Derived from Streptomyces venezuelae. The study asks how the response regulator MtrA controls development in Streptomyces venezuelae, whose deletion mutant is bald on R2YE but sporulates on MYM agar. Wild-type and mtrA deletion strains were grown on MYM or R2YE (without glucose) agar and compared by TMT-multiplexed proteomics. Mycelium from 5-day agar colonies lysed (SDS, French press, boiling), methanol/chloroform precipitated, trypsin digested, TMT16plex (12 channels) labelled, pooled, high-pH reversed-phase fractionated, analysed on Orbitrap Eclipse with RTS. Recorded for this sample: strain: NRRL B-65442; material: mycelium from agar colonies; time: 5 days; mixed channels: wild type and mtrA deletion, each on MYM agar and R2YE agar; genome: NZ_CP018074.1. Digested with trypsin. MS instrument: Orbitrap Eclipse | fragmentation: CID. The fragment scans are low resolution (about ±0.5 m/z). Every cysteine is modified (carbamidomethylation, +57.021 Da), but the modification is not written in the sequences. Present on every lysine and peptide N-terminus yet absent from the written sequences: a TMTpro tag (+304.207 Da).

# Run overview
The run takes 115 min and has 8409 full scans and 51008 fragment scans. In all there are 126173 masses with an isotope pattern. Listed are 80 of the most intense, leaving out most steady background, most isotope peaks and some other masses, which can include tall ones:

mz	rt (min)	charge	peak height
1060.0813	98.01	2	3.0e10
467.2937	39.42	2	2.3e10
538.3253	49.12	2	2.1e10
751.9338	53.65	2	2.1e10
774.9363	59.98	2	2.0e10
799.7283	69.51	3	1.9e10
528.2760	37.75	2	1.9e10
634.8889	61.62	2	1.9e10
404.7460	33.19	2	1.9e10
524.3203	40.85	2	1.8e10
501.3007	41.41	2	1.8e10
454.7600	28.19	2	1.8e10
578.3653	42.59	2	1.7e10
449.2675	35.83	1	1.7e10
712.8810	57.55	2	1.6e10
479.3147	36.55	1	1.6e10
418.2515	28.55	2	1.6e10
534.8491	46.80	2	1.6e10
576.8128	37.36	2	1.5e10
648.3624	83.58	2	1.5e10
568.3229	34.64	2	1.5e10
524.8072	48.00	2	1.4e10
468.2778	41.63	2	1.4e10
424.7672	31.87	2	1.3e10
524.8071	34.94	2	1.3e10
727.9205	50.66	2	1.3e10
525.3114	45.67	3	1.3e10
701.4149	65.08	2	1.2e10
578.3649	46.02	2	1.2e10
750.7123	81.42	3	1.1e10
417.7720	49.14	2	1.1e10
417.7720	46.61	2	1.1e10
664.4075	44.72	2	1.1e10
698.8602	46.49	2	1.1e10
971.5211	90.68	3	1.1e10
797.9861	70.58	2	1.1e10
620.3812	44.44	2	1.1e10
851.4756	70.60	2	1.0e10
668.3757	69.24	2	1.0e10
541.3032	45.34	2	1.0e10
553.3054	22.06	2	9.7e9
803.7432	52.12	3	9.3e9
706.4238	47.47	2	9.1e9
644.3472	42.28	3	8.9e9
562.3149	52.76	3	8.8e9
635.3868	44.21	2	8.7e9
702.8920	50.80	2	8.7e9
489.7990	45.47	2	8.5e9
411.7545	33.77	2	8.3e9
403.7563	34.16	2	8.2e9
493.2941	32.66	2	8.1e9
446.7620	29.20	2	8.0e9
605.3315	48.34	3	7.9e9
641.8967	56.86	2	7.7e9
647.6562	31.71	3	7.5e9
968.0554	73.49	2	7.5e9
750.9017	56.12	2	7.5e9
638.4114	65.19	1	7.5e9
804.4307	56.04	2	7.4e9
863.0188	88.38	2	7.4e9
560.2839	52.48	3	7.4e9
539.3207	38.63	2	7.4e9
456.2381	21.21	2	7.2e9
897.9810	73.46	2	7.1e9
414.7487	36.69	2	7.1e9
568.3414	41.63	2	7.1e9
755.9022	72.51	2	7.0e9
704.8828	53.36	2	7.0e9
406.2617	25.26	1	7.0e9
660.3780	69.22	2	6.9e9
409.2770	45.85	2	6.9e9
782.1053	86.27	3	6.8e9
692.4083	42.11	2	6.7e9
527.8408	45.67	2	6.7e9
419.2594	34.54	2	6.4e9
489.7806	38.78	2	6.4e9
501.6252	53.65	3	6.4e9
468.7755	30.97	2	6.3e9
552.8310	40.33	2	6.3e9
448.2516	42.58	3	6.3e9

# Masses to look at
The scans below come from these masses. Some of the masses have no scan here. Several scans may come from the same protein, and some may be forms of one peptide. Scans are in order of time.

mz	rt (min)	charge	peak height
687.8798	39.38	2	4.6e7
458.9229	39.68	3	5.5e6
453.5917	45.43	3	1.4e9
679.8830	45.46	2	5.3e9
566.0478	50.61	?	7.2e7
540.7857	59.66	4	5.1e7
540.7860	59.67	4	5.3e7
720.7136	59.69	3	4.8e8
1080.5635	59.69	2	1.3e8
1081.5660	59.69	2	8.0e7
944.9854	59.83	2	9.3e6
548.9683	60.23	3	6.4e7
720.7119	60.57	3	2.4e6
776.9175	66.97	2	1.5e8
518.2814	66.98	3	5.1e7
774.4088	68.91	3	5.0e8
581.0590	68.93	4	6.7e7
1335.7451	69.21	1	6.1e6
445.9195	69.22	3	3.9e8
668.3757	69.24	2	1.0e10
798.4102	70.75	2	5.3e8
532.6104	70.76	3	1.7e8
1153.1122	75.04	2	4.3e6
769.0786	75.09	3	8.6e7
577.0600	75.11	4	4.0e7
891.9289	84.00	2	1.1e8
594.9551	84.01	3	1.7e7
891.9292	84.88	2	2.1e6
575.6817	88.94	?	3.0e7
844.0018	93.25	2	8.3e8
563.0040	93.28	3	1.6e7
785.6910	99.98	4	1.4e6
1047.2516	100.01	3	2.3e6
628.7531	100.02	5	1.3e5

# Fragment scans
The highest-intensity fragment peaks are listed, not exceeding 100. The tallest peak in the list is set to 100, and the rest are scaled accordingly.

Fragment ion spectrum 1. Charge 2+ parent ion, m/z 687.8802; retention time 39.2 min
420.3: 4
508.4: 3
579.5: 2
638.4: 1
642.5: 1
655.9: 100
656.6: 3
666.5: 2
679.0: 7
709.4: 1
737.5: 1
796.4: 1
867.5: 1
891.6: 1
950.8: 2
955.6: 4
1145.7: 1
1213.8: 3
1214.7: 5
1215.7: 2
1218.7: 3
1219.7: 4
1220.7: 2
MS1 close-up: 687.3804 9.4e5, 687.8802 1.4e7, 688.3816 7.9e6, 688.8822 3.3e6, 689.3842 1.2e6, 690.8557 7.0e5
Hits:
1. DAM(+15.99)ASAGK [very likely, 90%]
Labelled peaks:
- 420.3: b1
- 508.4: y2
- 579.5: y3
- 638.4: b3
- 679.0: precursor-H2O(2+)
- 709.4: b4
- 796.4: b5
- 955.6: y7

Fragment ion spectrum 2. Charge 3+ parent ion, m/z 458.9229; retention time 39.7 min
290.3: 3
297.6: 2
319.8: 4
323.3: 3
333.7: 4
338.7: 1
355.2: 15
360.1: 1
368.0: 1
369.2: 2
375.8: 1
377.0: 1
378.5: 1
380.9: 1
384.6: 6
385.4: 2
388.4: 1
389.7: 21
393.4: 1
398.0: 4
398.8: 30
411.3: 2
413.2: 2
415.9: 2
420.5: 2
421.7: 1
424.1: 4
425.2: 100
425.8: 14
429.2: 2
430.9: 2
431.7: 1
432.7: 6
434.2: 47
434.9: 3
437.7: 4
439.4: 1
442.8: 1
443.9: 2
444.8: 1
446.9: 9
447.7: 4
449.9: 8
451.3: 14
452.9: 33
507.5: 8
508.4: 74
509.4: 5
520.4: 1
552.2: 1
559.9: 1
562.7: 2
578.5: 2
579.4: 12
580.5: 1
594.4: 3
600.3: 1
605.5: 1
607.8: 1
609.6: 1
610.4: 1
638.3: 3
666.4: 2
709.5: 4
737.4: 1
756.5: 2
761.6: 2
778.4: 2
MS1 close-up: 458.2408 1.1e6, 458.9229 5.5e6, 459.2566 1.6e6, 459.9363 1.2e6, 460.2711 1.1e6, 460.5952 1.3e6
Same neutral mass as scan 1, in a different charge state. The peaks in common include that scan's b3, b4, y2 and y3.
Hits:
1. DAM(+15.99)ASAGK [near certain, 99%]
Labelled peaks:
- 290.3: y3(2+)
- 333.7: y4(2+)
- 355.2: b4(2+)
- 389.7: b5-H2O(2+)
- 398.8: b5(2+)
- 425.2: b6-H2O(2+)
- 434.2: b6(2+)
- 451.3: y1
- 452.9: precursor-H2O(3+)
- 508.4: y2
- 509.4: y2 iso1
- 579.4: y3
- 580.5: y3 iso1
- 638.3: b3
- 666.4: y4
- 709.5: b4

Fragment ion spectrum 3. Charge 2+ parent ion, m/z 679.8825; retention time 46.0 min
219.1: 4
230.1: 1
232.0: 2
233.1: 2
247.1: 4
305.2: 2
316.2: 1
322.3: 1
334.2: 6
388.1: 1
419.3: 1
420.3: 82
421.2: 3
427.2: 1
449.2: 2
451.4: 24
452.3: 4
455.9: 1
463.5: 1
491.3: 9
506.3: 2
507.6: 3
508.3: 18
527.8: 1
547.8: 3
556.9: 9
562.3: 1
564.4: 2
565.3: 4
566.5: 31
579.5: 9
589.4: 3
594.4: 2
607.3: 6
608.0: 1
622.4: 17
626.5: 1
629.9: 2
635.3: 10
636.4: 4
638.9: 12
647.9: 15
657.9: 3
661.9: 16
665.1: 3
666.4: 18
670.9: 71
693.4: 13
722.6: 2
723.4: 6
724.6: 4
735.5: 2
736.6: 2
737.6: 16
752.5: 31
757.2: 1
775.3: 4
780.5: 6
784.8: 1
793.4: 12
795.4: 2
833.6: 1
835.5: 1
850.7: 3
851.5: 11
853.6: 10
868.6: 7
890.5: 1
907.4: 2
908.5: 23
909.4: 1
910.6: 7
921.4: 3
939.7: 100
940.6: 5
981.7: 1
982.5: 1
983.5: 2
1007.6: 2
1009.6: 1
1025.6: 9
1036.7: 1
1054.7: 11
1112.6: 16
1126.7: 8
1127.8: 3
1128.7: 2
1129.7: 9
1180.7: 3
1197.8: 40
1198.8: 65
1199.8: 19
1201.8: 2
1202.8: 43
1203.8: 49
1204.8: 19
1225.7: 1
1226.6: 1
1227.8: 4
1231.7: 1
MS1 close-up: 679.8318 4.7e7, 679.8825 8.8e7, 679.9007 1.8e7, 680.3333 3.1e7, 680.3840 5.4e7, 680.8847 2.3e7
Relative to scan 1, this peptide measures about 16.00 Da lighter. Recurring here: that scan's b1, y2 and y3. Moved by the same mass: scan 1's b3 to 622.4, b4 to 693.4, b5 to 780.5, y7 to 939.7.
Hits:
1. DAMASAGK [near certain, 99%]
Labelled peaks:
- 420.3: b1
- 421.2: b1 iso1
- 451.4: y1
- 452.3: y1 iso1
- 491.3: b2
- 508.3: y2
- 579.5: y3
- 622.4: b3
- 666.4: y4
- 670.9: precursor-H2O(2+)
- 693.4: b4
- 737.6: y5
- 780.5: b5
- 851.5: b6 or y6-NH3
- 868.6: y6
- 908.5: b7
- 909.4: b7 iso1
- 939.7: y7
- 940.6: y7 iso1

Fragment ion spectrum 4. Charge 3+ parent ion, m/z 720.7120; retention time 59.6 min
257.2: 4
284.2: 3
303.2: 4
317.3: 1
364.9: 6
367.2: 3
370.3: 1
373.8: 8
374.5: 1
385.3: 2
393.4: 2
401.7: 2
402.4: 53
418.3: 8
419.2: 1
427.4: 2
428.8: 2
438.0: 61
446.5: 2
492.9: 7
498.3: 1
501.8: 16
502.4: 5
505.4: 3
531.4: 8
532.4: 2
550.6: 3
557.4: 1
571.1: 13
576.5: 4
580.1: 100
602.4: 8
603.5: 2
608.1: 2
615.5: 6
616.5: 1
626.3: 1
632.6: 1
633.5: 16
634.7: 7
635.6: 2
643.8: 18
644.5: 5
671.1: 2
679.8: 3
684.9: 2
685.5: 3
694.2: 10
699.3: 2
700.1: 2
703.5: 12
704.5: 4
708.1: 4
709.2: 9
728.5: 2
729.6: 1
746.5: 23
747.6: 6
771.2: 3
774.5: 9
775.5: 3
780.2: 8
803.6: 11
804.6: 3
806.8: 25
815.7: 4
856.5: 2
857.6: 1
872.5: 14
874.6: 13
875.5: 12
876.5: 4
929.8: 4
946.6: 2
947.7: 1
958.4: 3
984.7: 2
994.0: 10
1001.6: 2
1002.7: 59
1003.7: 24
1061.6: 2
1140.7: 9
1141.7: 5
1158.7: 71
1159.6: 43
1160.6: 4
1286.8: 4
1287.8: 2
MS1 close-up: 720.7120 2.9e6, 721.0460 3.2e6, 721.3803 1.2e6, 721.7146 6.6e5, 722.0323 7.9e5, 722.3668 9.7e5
Hits:
1. AEAGLGAQPDATATALDGAR [near certain, 99%]
Labelled peaks:
- 303.2: y3
- 402.4: b6(2+)
- 418.3: y4
- 419.2: y4 iso1
- 438.0: b7(2+)
- 501.8: b8(2+)
- 505.4: b2
- 531.4: y5
- 532.4: y5 iso1
- 571.1: y12-H2O(2+)
- 576.5: b3
- 580.1: y12(2+)
- 602.4: y6
- 603.5: y6 iso1
- 615.5: b4-H2O
- 616.5: b4-H2O iso1
- 633.5: b4
- 643.8: y13(2+) or b11(2+)
- 684.9: b12-H2O(2+)
- 694.2: b12(2+)
- 703.5: y7
- 704.5: y7 iso1
- 708.1: y15(2+)
- 746.5: b5
- 747.6: b5 iso1
- 774.5: y8
- 775.5: y8 iso1
- 780.2: b14(2+)
- 803.6: b6
- 804.6: b6 iso1
- 806.8: b15-H2O(2+)
- 815.7: b15(2+)
- 872.5: b16(2+)
- 874.6: b7
- 875.5: y9
- 876.5: y9 iso1
- 946.6: y10
- 947.7: y10 iso1
- 994.0: b19(2+)
- 1002.7: b8
- 1003.7: b8 iso1
- 1061.6: y11
- 1140.7: y12-H2O
- 1158.7: y12
- 1159.6: y12 iso1
- 1286.8: y13
- 1287.8: y13 iso1

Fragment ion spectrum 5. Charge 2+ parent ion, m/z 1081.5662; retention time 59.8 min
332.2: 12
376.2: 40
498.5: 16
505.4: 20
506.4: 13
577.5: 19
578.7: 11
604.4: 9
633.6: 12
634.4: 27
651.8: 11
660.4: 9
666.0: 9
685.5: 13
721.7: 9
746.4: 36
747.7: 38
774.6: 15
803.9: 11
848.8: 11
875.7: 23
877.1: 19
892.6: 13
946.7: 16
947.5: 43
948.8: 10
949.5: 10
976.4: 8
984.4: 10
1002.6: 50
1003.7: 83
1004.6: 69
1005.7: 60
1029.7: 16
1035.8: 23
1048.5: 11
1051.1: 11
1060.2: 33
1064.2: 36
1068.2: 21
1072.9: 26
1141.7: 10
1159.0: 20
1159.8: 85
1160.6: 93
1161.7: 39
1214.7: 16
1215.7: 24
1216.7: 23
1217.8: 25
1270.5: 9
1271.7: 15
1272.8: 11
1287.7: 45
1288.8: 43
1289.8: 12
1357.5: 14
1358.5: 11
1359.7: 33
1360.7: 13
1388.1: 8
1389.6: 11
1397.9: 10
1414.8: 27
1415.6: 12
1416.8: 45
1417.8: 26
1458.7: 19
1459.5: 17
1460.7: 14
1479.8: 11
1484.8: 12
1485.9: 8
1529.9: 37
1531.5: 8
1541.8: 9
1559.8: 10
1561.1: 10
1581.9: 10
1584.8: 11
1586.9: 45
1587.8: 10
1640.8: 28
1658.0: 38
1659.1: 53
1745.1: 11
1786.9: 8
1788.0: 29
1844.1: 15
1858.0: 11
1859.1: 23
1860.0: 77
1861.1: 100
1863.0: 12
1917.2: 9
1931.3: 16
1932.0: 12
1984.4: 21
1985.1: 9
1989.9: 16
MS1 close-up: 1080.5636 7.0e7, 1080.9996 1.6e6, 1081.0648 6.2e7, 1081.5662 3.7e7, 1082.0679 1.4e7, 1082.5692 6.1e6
Hits:
1. AEAGLGAQPDATATALDGAR selected as M+2 [very likely, 90%]
Labelled peaks:
- 376.2: b1
- 505.4: b2
- 633.6: b4
- 746.4: b5
- 774.6: y8
- 875.7: y9
- 946.7: y10
- 984.4: b8-H2O
- 1002.6: b8
- 1214.7: b10
- 1357.5: y14
- 1358.5: y14 iso1
- 1414.8: y15
- 1415.6: y15 iso1
- 1541.8: b14-NH3
- 1584.8: y17
- 1858.0: b17

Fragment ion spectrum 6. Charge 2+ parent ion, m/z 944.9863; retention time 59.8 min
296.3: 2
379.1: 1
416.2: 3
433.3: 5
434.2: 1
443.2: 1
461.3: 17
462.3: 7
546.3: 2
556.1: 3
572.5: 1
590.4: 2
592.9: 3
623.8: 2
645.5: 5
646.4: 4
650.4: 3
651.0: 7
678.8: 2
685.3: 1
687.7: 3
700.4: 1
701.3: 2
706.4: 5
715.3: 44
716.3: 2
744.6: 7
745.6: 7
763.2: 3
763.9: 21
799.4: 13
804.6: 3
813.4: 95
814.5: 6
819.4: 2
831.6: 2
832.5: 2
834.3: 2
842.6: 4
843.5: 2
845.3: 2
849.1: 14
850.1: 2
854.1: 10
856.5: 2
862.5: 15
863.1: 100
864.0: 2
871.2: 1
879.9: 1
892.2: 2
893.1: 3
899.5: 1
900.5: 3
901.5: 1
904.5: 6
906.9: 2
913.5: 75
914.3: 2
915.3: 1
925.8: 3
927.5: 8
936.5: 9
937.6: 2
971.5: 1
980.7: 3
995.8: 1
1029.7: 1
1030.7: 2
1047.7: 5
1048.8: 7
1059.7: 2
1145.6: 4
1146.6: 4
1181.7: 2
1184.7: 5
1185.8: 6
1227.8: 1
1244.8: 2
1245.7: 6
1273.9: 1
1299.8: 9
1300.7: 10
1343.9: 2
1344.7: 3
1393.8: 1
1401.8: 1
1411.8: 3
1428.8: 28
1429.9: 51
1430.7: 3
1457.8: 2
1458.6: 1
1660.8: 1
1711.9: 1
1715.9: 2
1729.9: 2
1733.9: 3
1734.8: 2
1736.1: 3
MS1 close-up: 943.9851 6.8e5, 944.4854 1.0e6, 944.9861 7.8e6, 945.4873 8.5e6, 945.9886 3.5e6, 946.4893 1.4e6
Hits:
1. QLVVSSEHDEPVVM(+15.99) [near certain, 99%]
Labelled peaks:
- 433.3: b1
- 434.2: b1 iso1
- 461.3: y4
- 462.3: y4 iso1
- 546.3: b2
- 590.4: y5
- 645.5: b3
- 715.3: b10(2+)
- 744.6: b4
- 763.9: b11(2+)
- 813.4: b12(2+) or b5-H2O
- 862.5: b13(2+)
- 900.5: b6-H2O
- 1047.7: b7
- 1145.6: y10
- 1184.7: b8
- 1299.8: b9
- 1343.9: y12
- 1411.8: b10-NH3
- 1428.8: b10

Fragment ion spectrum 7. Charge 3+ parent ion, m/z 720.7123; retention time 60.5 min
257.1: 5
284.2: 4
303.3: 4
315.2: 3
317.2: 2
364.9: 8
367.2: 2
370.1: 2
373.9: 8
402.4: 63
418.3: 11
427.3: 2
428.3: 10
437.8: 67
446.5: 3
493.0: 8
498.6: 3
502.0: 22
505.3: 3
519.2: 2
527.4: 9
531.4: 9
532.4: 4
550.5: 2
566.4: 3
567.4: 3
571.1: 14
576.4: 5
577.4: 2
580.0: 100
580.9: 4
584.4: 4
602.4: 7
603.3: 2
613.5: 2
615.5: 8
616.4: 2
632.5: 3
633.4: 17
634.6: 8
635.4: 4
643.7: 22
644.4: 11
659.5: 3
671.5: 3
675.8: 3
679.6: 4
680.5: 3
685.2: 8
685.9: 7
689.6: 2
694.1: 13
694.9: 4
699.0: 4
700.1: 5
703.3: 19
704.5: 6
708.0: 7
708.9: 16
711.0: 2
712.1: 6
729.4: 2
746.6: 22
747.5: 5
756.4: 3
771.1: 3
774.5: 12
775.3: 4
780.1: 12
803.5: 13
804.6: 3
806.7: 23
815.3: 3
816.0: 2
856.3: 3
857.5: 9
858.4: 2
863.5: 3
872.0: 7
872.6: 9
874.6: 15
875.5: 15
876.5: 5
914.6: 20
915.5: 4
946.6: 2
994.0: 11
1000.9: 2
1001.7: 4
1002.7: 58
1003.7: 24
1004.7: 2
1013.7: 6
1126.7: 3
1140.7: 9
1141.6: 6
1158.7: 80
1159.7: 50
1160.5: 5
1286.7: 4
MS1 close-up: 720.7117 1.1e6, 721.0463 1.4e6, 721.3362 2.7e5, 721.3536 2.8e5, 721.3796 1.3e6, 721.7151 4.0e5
Same precursor as scan 4. Recurring here: that scan's y7, y8, y9, y10, y12, y12(2+), y13 and y15(2+).
Hits:
1. AEAGLGAQPDATATALDGAR [near certain, 99%]
Labelled peaks:
- 303.3: y3
- 402.4: b6(2+)
- 418.3: y4
- 437.8: b7(2+)
- 502.0: b8(2+)
- 505.3: b2
- 531.4: y5
- 532.4: y5 iso1
- 571.1: y12-H2O(2+)
- 576.4: b3
- 577.4: b3 iso1
- 580.0: y12(2+)
- 584.4: y6-H2O
- 602.4: y6
- 603.3: y6 iso1
- 615.5: b4-H2O
- 616.4: b4-H2O iso1
- 633.4: b4
- 634.6: b4 iso1
- 643.7: b11(2+)
- 694.1: b12(2+)
- 703.3: y7
- 704.5: y7 iso1
- 708.0: y15(2+)
- 746.6: b5
- 747.5: b5 iso1
- 774.5: y8
- 780.1: b14(2+)
- 803.5: b6
- 804.6: b6 iso1
- 806.7: b15-H2O(2+)
- 857.5: y9-H2O
- 858.4: y9-H2O iso1
- 874.6: b7
- 875.5: y9
- 876.5: y9 iso1
- 946.6: y10
- 994.0: b19(2+)
- 1002.7: b8
- 1003.7: b8 iso1
- 1158.7: y12
- 1159.7: y12 iso1
- 1286.7: y13

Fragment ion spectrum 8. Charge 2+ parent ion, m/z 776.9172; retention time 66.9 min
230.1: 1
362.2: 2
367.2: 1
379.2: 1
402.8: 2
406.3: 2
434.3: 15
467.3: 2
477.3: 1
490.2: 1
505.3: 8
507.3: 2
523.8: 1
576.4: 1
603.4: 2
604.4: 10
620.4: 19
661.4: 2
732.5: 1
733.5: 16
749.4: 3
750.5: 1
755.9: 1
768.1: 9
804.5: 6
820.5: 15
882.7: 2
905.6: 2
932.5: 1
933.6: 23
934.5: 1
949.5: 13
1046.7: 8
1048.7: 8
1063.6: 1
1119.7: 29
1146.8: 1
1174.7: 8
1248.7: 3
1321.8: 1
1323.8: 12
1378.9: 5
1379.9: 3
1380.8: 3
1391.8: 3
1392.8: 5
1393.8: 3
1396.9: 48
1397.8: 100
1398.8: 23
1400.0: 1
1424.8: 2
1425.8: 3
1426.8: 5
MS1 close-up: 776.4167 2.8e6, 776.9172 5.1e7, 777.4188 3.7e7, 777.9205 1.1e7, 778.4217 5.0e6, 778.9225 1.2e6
Hits:
1. EAVEAELQFGR [near certain, 99%]
Labelled peaks:
- 379.2: y3
- 406.3: a1
- 434.3: b1
- 477.3: a2
- 505.3: b2
- 507.3: y4
- 576.4: a3
- 604.4: b3
- 620.4: y5
- 733.5: b4
- 749.4: y6
- 750.5: y6 iso1
- 768.1: precursor-H2O(2+)
- 804.5: b5
- 820.5: y7
- 933.6: b6
- 934.5: b6 iso1
- 949.5: y8
- 1046.7: b7
- 1048.7: y9
- 1119.7: y10
- 1174.7: b8
- 1378.9: b10
- 1379.9: b10 iso1

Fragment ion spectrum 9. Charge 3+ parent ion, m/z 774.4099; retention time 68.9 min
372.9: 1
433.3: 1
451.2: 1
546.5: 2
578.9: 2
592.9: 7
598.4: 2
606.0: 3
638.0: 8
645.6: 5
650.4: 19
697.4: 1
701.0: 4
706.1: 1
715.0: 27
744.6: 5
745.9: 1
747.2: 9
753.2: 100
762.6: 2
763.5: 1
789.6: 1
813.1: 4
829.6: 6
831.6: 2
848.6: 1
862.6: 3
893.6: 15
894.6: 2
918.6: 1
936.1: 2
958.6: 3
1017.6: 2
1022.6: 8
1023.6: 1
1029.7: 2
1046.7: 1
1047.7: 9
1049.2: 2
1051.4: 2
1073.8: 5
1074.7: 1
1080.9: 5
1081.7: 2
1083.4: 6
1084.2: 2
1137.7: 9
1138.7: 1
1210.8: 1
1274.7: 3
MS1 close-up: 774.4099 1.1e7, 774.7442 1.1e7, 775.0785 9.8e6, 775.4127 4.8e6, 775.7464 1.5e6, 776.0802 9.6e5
Compared with scan 6, the neutral mass is about 432.25 Da heavier. Shared peaks include scan 6's b2, b3, b4, b7, b10(2+) and b13(2+). Moved by the same mass: scan 6's y4 to 893.6 (y7 here), y5 to 1022.6 (y8 here).
Hits:
1. QLVVSSEHDEPVVM(+15.99)YLR [near certain, 99%]
Labelled peaks:
- 546.5: b2
- 638.0: y10(2+)
- 645.6: b3
- 650.4: b9(2+)
- 715.0: b10(2+)
- 744.6: b4
- 813.1: b12(2+)
- 831.6: b5
- 862.6: b13(2+)
- 893.6: y7
- 894.6: y7 iso1
- 1022.6: y8
- 1023.6: y8 iso1
- 1029.7: b7-H2O
- 1047.7: b7
- 1137.7: y9
- 1138.7: y9 iso1
- 1274.7: y10

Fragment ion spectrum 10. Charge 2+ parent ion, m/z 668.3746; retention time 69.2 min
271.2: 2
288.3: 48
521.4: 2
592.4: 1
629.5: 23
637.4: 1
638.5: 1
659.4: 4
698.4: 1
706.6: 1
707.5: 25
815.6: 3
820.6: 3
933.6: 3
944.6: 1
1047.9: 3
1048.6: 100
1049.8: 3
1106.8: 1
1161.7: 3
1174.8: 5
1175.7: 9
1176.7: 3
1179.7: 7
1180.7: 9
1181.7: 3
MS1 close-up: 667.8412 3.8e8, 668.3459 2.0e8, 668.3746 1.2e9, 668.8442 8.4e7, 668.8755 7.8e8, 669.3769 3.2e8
Hits:
1. SEADLLDIR [near certain, 99%]
Labelled peaks:
- 271.2: y2-NH3
- 288.3: y2
- 521.4: b2
- 592.4: b3
- 629.5: y5
- 659.4: precursor-H2O(2+)
- 707.5: b4
- 815.6: y7
- 820.6: b5
- 933.6: b6
- 944.6: y8
- 1048.6: b7
- 1049.8: b7 iso1
- 1161.7: b8

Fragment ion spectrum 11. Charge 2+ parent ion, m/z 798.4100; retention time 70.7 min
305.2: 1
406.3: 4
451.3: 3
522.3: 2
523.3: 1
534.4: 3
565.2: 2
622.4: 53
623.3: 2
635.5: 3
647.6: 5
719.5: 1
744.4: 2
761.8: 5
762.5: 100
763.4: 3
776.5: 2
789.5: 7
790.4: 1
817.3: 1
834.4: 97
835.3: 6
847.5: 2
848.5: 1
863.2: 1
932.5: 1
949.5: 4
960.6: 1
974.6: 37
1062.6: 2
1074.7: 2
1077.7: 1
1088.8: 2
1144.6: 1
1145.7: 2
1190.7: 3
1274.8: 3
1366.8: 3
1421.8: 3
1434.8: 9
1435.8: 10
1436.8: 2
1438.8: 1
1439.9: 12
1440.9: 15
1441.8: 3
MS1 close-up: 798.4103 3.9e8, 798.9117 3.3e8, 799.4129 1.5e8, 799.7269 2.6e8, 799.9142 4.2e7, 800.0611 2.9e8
Hits:
1. TQIDPDGGWFR [near certain, 99%]
Labelled peaks:
- 406.3: b1
- 534.4: b2
- 622.4: y5
- 623.3: y5 iso1
- 647.6: b3
- 744.4: b4-H2O
- 762.5: b4
- 763.4: b4 iso1
- 789.5: precursor-H2O(2+)
- 834.4: y7
- 835.3: y7 iso1
- 949.5: y8
- 974.6: b6
- 1062.6: y9
- 1190.7: y10
- 1274.8: b9
- 1421.8: b10

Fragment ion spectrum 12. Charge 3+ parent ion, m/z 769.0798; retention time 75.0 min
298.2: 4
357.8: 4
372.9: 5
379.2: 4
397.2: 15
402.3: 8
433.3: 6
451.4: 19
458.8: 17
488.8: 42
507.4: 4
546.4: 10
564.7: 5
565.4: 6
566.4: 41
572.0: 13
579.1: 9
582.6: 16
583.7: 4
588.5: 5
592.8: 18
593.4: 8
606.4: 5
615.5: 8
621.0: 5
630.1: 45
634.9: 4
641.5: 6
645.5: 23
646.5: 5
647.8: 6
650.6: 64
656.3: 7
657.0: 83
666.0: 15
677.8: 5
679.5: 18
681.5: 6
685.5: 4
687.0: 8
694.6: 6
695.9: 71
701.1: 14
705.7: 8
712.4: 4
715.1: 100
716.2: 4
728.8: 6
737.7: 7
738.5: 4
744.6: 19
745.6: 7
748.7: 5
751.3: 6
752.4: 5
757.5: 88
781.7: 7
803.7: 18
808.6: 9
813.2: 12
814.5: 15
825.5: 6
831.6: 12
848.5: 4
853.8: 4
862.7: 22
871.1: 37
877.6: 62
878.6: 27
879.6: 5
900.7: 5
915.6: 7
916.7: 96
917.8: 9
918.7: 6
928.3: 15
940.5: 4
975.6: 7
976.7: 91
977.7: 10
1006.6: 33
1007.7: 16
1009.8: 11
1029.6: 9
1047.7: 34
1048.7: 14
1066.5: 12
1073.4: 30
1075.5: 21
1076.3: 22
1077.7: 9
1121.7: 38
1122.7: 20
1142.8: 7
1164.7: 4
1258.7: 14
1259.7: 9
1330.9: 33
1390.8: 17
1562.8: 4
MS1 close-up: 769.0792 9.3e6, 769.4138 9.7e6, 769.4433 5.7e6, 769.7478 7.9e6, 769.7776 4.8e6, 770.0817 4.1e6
Compared with scan 9, the neutral mass is about 15.99 Da lighter. Recurring here: that scan's b3, b4, b5, b7, b9(2+), b10(2+), b12(2+) and b13(2+). Shifted by that mass, divided by the ion's charge: that scan's y7 to 877.6, y8 to 1006.6, y9 to 1121.7, y10 to 1258.7, y10(2+) to 630.1.
Hits:
1. QLVVSSEHDEPVVMYLR [near certain, 99%]
Labelled peaks:
- 451.4: y3
- 546.4: b2
- 565.4: y4-NH3
- 592.8: b8(2+)
- 621.0: y10-H2O(2+)
- 630.1: y10(2+)
- 641.5: b9-H2O(2+)
- 645.5: b3
- 646.5: b3 iso1
- 650.6: b9(2+)
- 681.5: y5
- 685.5: y11-H2O(2+)
- 694.6: y11(2+)
- 715.1: b10(2+)
- 744.6: b4
- 745.6: b4 iso1
- 781.7: y13(2+)
- 803.7: a5
- 813.2: b12(2+)
- 814.5: b5-NH3
- 831.6: b5
- 862.7: b13(2+)
- 877.6: y7
- 878.6: y7 iso1
- 900.7: b6-H2O
- 928.3: b14(2+) or y16-H2O(2+)
- 1006.6: y8
- 1007.7: y8 iso1
- 1009.8: b15(2+)
- 1029.6: b7-H2O
- 1047.7: b7
- 1048.7: b7 iso1
- 1066.5: b16(2+)
- 1121.7: y9
- 1122.7: y9 iso1
- 1258.7: y10
- 1259.7: y10 iso1

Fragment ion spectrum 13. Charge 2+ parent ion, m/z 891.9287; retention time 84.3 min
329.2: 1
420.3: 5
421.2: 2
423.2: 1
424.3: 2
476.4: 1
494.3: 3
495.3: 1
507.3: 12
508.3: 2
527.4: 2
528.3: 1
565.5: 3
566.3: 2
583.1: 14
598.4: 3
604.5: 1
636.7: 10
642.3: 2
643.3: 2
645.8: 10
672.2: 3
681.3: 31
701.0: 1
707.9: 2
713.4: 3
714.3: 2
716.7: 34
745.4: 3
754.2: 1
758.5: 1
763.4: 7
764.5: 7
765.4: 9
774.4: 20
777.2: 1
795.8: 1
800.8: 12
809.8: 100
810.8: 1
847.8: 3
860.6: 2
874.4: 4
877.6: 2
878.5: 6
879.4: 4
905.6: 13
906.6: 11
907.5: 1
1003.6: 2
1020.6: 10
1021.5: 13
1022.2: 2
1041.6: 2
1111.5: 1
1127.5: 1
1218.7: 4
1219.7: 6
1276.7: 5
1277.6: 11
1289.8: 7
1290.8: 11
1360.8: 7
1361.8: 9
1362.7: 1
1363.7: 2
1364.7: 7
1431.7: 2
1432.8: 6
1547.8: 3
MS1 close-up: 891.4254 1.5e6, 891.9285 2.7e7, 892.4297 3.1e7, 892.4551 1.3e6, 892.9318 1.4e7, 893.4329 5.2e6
Hits:
1. DSPPGFDPTAAADAF [near certain, 99%]
Labelled peaks:
- 420.3: b1
- 423.2: y4
- 494.3: y5
- 495.3: y5 iso1
- 507.3: b2
- 508.3: b2 iso1
- 565.5: y6
- 745.4: y8-H2O
- 763.4: y8
- 860.6: y9-H2O
- 877.6: a6
- 878.5: y9
- 879.4: y9 iso1
- 905.6: b6
- 1020.6: b7
- 1218.7: b9
- 1276.7: y13
- 1289.8: b10
- 1360.8: b11

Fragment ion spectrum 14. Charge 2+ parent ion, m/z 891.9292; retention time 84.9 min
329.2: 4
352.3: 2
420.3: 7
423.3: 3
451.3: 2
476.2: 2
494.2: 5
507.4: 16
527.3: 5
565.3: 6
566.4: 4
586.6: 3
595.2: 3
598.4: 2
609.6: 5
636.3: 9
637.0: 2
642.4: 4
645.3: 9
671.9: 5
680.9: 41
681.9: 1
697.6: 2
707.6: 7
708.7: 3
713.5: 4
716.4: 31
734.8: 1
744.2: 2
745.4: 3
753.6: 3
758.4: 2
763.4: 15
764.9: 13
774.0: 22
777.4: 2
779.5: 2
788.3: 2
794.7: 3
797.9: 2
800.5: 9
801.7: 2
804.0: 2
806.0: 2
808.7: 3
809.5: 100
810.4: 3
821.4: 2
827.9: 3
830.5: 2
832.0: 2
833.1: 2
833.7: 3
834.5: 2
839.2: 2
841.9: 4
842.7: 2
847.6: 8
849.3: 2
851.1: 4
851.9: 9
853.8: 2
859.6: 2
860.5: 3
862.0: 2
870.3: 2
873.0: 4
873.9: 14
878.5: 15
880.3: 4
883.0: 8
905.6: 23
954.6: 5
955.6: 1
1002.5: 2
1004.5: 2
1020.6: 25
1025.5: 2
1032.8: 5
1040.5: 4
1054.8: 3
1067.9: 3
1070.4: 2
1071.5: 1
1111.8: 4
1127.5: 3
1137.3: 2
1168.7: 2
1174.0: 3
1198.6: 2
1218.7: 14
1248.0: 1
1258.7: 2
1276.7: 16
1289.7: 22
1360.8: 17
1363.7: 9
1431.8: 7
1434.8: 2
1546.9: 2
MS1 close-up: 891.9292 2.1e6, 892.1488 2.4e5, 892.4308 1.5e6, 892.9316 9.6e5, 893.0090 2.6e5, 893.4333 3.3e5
Same precursor as scan 13. The peaks in common include scan 13's b10, b11, y4, y5, y6, y8, y9 and y13.
Hits:
1. DSPPGFDPTAAADAF [near certain, 99%]
Labelled peaks:
- 352.3: y3
- 420.3: b1
- 423.3: y4
- 494.2: y5
- 507.4: b2
- 565.3: y6
- 745.4: y8-H2O
- 763.4: y8
- 860.5: y9-H2O
- 878.5: y9
- 883.0: precursor-H2O(2+)
- 905.6: b6
- 1020.6: b7
- 1218.7: b9
- 1276.7: y13
- 1289.7: b10
- 1360.8: b11
- 1363.7: y14
- 1431.8: b12
- 1546.9: b13

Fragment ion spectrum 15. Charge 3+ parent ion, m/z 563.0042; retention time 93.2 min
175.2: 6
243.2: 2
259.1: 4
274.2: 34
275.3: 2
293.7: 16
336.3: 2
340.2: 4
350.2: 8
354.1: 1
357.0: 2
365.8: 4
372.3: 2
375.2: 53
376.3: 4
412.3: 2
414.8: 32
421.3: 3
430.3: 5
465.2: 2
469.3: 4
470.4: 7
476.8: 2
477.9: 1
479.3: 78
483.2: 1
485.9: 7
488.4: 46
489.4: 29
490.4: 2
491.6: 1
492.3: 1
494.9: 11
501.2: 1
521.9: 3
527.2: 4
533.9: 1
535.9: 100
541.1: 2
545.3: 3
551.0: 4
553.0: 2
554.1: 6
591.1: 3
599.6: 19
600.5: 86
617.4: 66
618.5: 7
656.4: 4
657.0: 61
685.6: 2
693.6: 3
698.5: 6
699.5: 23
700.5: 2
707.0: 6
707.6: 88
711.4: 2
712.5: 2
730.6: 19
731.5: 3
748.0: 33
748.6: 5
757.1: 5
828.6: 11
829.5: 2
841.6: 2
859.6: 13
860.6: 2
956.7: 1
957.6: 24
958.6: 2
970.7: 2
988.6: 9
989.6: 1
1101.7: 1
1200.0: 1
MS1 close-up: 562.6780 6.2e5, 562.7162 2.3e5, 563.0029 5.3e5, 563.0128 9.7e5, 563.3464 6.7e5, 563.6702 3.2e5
Hits:
1. ALPIEELELTVR [near certain, 99%]
Labelled peaks:
- 175.2: y1
- 274.2: y2
- 293.7: b3(2+)
- 350.2: b4(2+)
- 357.0: y6-H2O(2+)
- 365.8: y6(2+)
- 375.2: y3
- 414.8: b5(2+)
- 421.3: y7-H2O(2+)
- 430.3: y7(2+)
- 479.3: b6(2+)
- 485.9: y8-H2O(2+)
- 488.4: y4
- 494.9: y8(2+)
- 535.9: b7(2+)
- 617.4: y5
- 618.5: y5 iso1
- 656.4: y11(2+)
- 698.5: b10-H2O(2+)
- 699.5: b4
- 700.5: b4 iso1
- 707.6: b10(2+)
- 712.5: y6-H2O
- 730.6: y6
- 731.5: y6 iso1
- 748.0: b11-H2O(2+)
- 757.1: b11(2+)
- 828.6: b5
- 829.5: b5 iso1
- 859.6: y7
- 860.6: y7 iso1
- 957.6: b6
- 958.6: b6 iso1
- 988.6: y8
- 989.6: y8 iso1
- 1101.7: y9

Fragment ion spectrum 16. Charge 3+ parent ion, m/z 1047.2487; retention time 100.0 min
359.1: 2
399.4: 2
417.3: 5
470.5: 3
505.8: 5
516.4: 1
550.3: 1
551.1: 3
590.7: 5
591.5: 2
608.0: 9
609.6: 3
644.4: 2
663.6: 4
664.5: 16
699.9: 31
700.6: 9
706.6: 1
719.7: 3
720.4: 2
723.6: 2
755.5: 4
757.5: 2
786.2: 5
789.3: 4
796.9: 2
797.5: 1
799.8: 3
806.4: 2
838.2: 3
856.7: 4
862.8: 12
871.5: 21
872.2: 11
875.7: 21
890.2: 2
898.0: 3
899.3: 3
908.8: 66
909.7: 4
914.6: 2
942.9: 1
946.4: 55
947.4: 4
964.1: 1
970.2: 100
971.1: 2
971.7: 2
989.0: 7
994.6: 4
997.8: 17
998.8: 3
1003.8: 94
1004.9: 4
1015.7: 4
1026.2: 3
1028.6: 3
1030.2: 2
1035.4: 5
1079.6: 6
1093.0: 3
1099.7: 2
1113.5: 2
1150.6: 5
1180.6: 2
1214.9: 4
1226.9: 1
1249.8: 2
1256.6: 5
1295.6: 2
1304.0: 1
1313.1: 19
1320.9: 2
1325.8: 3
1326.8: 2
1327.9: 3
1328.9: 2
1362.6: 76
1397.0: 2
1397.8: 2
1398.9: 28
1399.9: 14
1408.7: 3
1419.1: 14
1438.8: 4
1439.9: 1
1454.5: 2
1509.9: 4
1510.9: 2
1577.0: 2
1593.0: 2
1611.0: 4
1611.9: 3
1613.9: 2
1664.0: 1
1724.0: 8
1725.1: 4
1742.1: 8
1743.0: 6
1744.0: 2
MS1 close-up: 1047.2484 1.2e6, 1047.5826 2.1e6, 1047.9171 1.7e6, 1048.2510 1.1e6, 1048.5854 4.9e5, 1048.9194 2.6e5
Hits:
1. QGPGLVTAADIAPPAGVEVHNPDLVLATL [near certain, 99%]
Labelled peaks:
- 417.3: y4
- 608.0: b10(2+)
- 664.5: b11(2+)
- 699.9: b12(2+)
- 757.5: b5
- 856.7: b6
- 862.8: y17-H2O(2+)
- 871.5: y17(2+)
- 1015.7: b19-H2O(2+)
- 1028.6: b8
- 1093.0: b20(2+)
- 1214.9: b10
- 1313.1: b24(2+)
- 1325.8: y27(2+)
- 1327.9: b11
- 1328.9: b11 iso1
- 1362.6: b25(2+)
- 1398.9: b12
- 1399.9: b12 iso1
- 1419.1: b26(2+)
- 1454.5: b27(2+)
- 1742.1: y17
- 1743.0: y17 iso1

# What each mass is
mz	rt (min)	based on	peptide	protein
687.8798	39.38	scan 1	DAM(+15.99)ASAGK	rpoA
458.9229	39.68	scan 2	DAM(+15.99)ASAGK	rpoA
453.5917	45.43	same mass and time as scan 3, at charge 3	DAMASAGK	rpoA
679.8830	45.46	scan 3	DAMASAGK	rpoA
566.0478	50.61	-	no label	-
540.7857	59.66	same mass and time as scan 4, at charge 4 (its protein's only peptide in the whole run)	AEAGLGAQPDATATALDGAR	dapB (rests on one peptide)
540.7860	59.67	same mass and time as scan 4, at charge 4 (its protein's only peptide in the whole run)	AEAGLGAQPDATATALDGAR	dapB (rests on one peptide)
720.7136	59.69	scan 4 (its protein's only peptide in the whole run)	AEAGLGAQPDATATALDGAR	dapB (rests on one peptide)
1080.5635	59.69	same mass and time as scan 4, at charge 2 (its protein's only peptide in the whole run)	AEAGLGAQPDATATALDGAR	dapB (rests on one peptide)
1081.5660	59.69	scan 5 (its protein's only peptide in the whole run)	AEAGLGAQPDATATALDGAR selected as M+2	dapB (rests on one peptide)
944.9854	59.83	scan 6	QLVVSSEHDEPVVM(+15.99)	rpoA
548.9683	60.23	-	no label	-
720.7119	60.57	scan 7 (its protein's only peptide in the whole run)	AEAGLGAQPDATATALDGAR	dapB (rests on one peptide)
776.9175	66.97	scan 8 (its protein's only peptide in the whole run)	EAVEAELQFGR	Ribonucleoside-diphosphate reductase subunit beta (A0A5P2DTD2) (rests on one peptide)
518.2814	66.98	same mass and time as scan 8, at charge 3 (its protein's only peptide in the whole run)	EAVEAELQFGR	Ribonucleoside-diphosphate reductase subunit beta (A0A5P2DTD2) (rests on one peptide)
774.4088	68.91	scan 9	QLVVSSEHDEPVVM(+15.99)YLR	rpoA
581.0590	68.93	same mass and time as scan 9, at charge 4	QLVVSSEHDEPVVM(+15.99)YLR	rpoA
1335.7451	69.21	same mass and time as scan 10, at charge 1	SEADLLDIR	rpoA
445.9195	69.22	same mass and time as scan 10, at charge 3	SEADLLDIR	rpoA
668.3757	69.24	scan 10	SEADLLDIR	rpoA
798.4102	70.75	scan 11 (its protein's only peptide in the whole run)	TQIDPDGGWFR	mca (rests on one peptide)
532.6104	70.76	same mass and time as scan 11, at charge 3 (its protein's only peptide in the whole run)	TQIDPDGGWFR	mca (rests on one peptide)
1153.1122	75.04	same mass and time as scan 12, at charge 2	QLVVSSEHDEPVVMYLR	rpoA
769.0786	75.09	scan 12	QLVVSSEHDEPVVMYLR	rpoA
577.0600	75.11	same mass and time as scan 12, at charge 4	QLVVSSEHDEPVVMYLR	rpoA
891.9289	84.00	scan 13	DSPPGFDPTAAADAF	rpoA
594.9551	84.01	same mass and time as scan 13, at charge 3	DSPPGFDPTAAADAF	rpoA
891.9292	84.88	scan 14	DSPPGFDPTAAADAF	rpoA
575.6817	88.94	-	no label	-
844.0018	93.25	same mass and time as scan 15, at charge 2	ALPIEELELTVR	rpoA
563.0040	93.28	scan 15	ALPIEELELTVR	rpoA
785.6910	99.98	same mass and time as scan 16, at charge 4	QGPGLVTAADIAPPAGVEVHNPDLVLATL	rpoA
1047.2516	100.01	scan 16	QGPGLVTAADIAPPAGVEVHNPDLVLATL	rpoA
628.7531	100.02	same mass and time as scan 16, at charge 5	QGPGLVTAADIAPPAGVEVHNPDLVLATL	rpoA

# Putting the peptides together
- Scans 1, 2, 3, 6, 9, 10, 12, 13, 14, 15 and 16: 7 peptides of DNA-directed RNA polymerase subunit alpha (rpoA, A0A5P2DM93). These scans cover residues 82-98, 100-128, 206-213, 248-259, 279-287 and 310-324 of its 340 residues.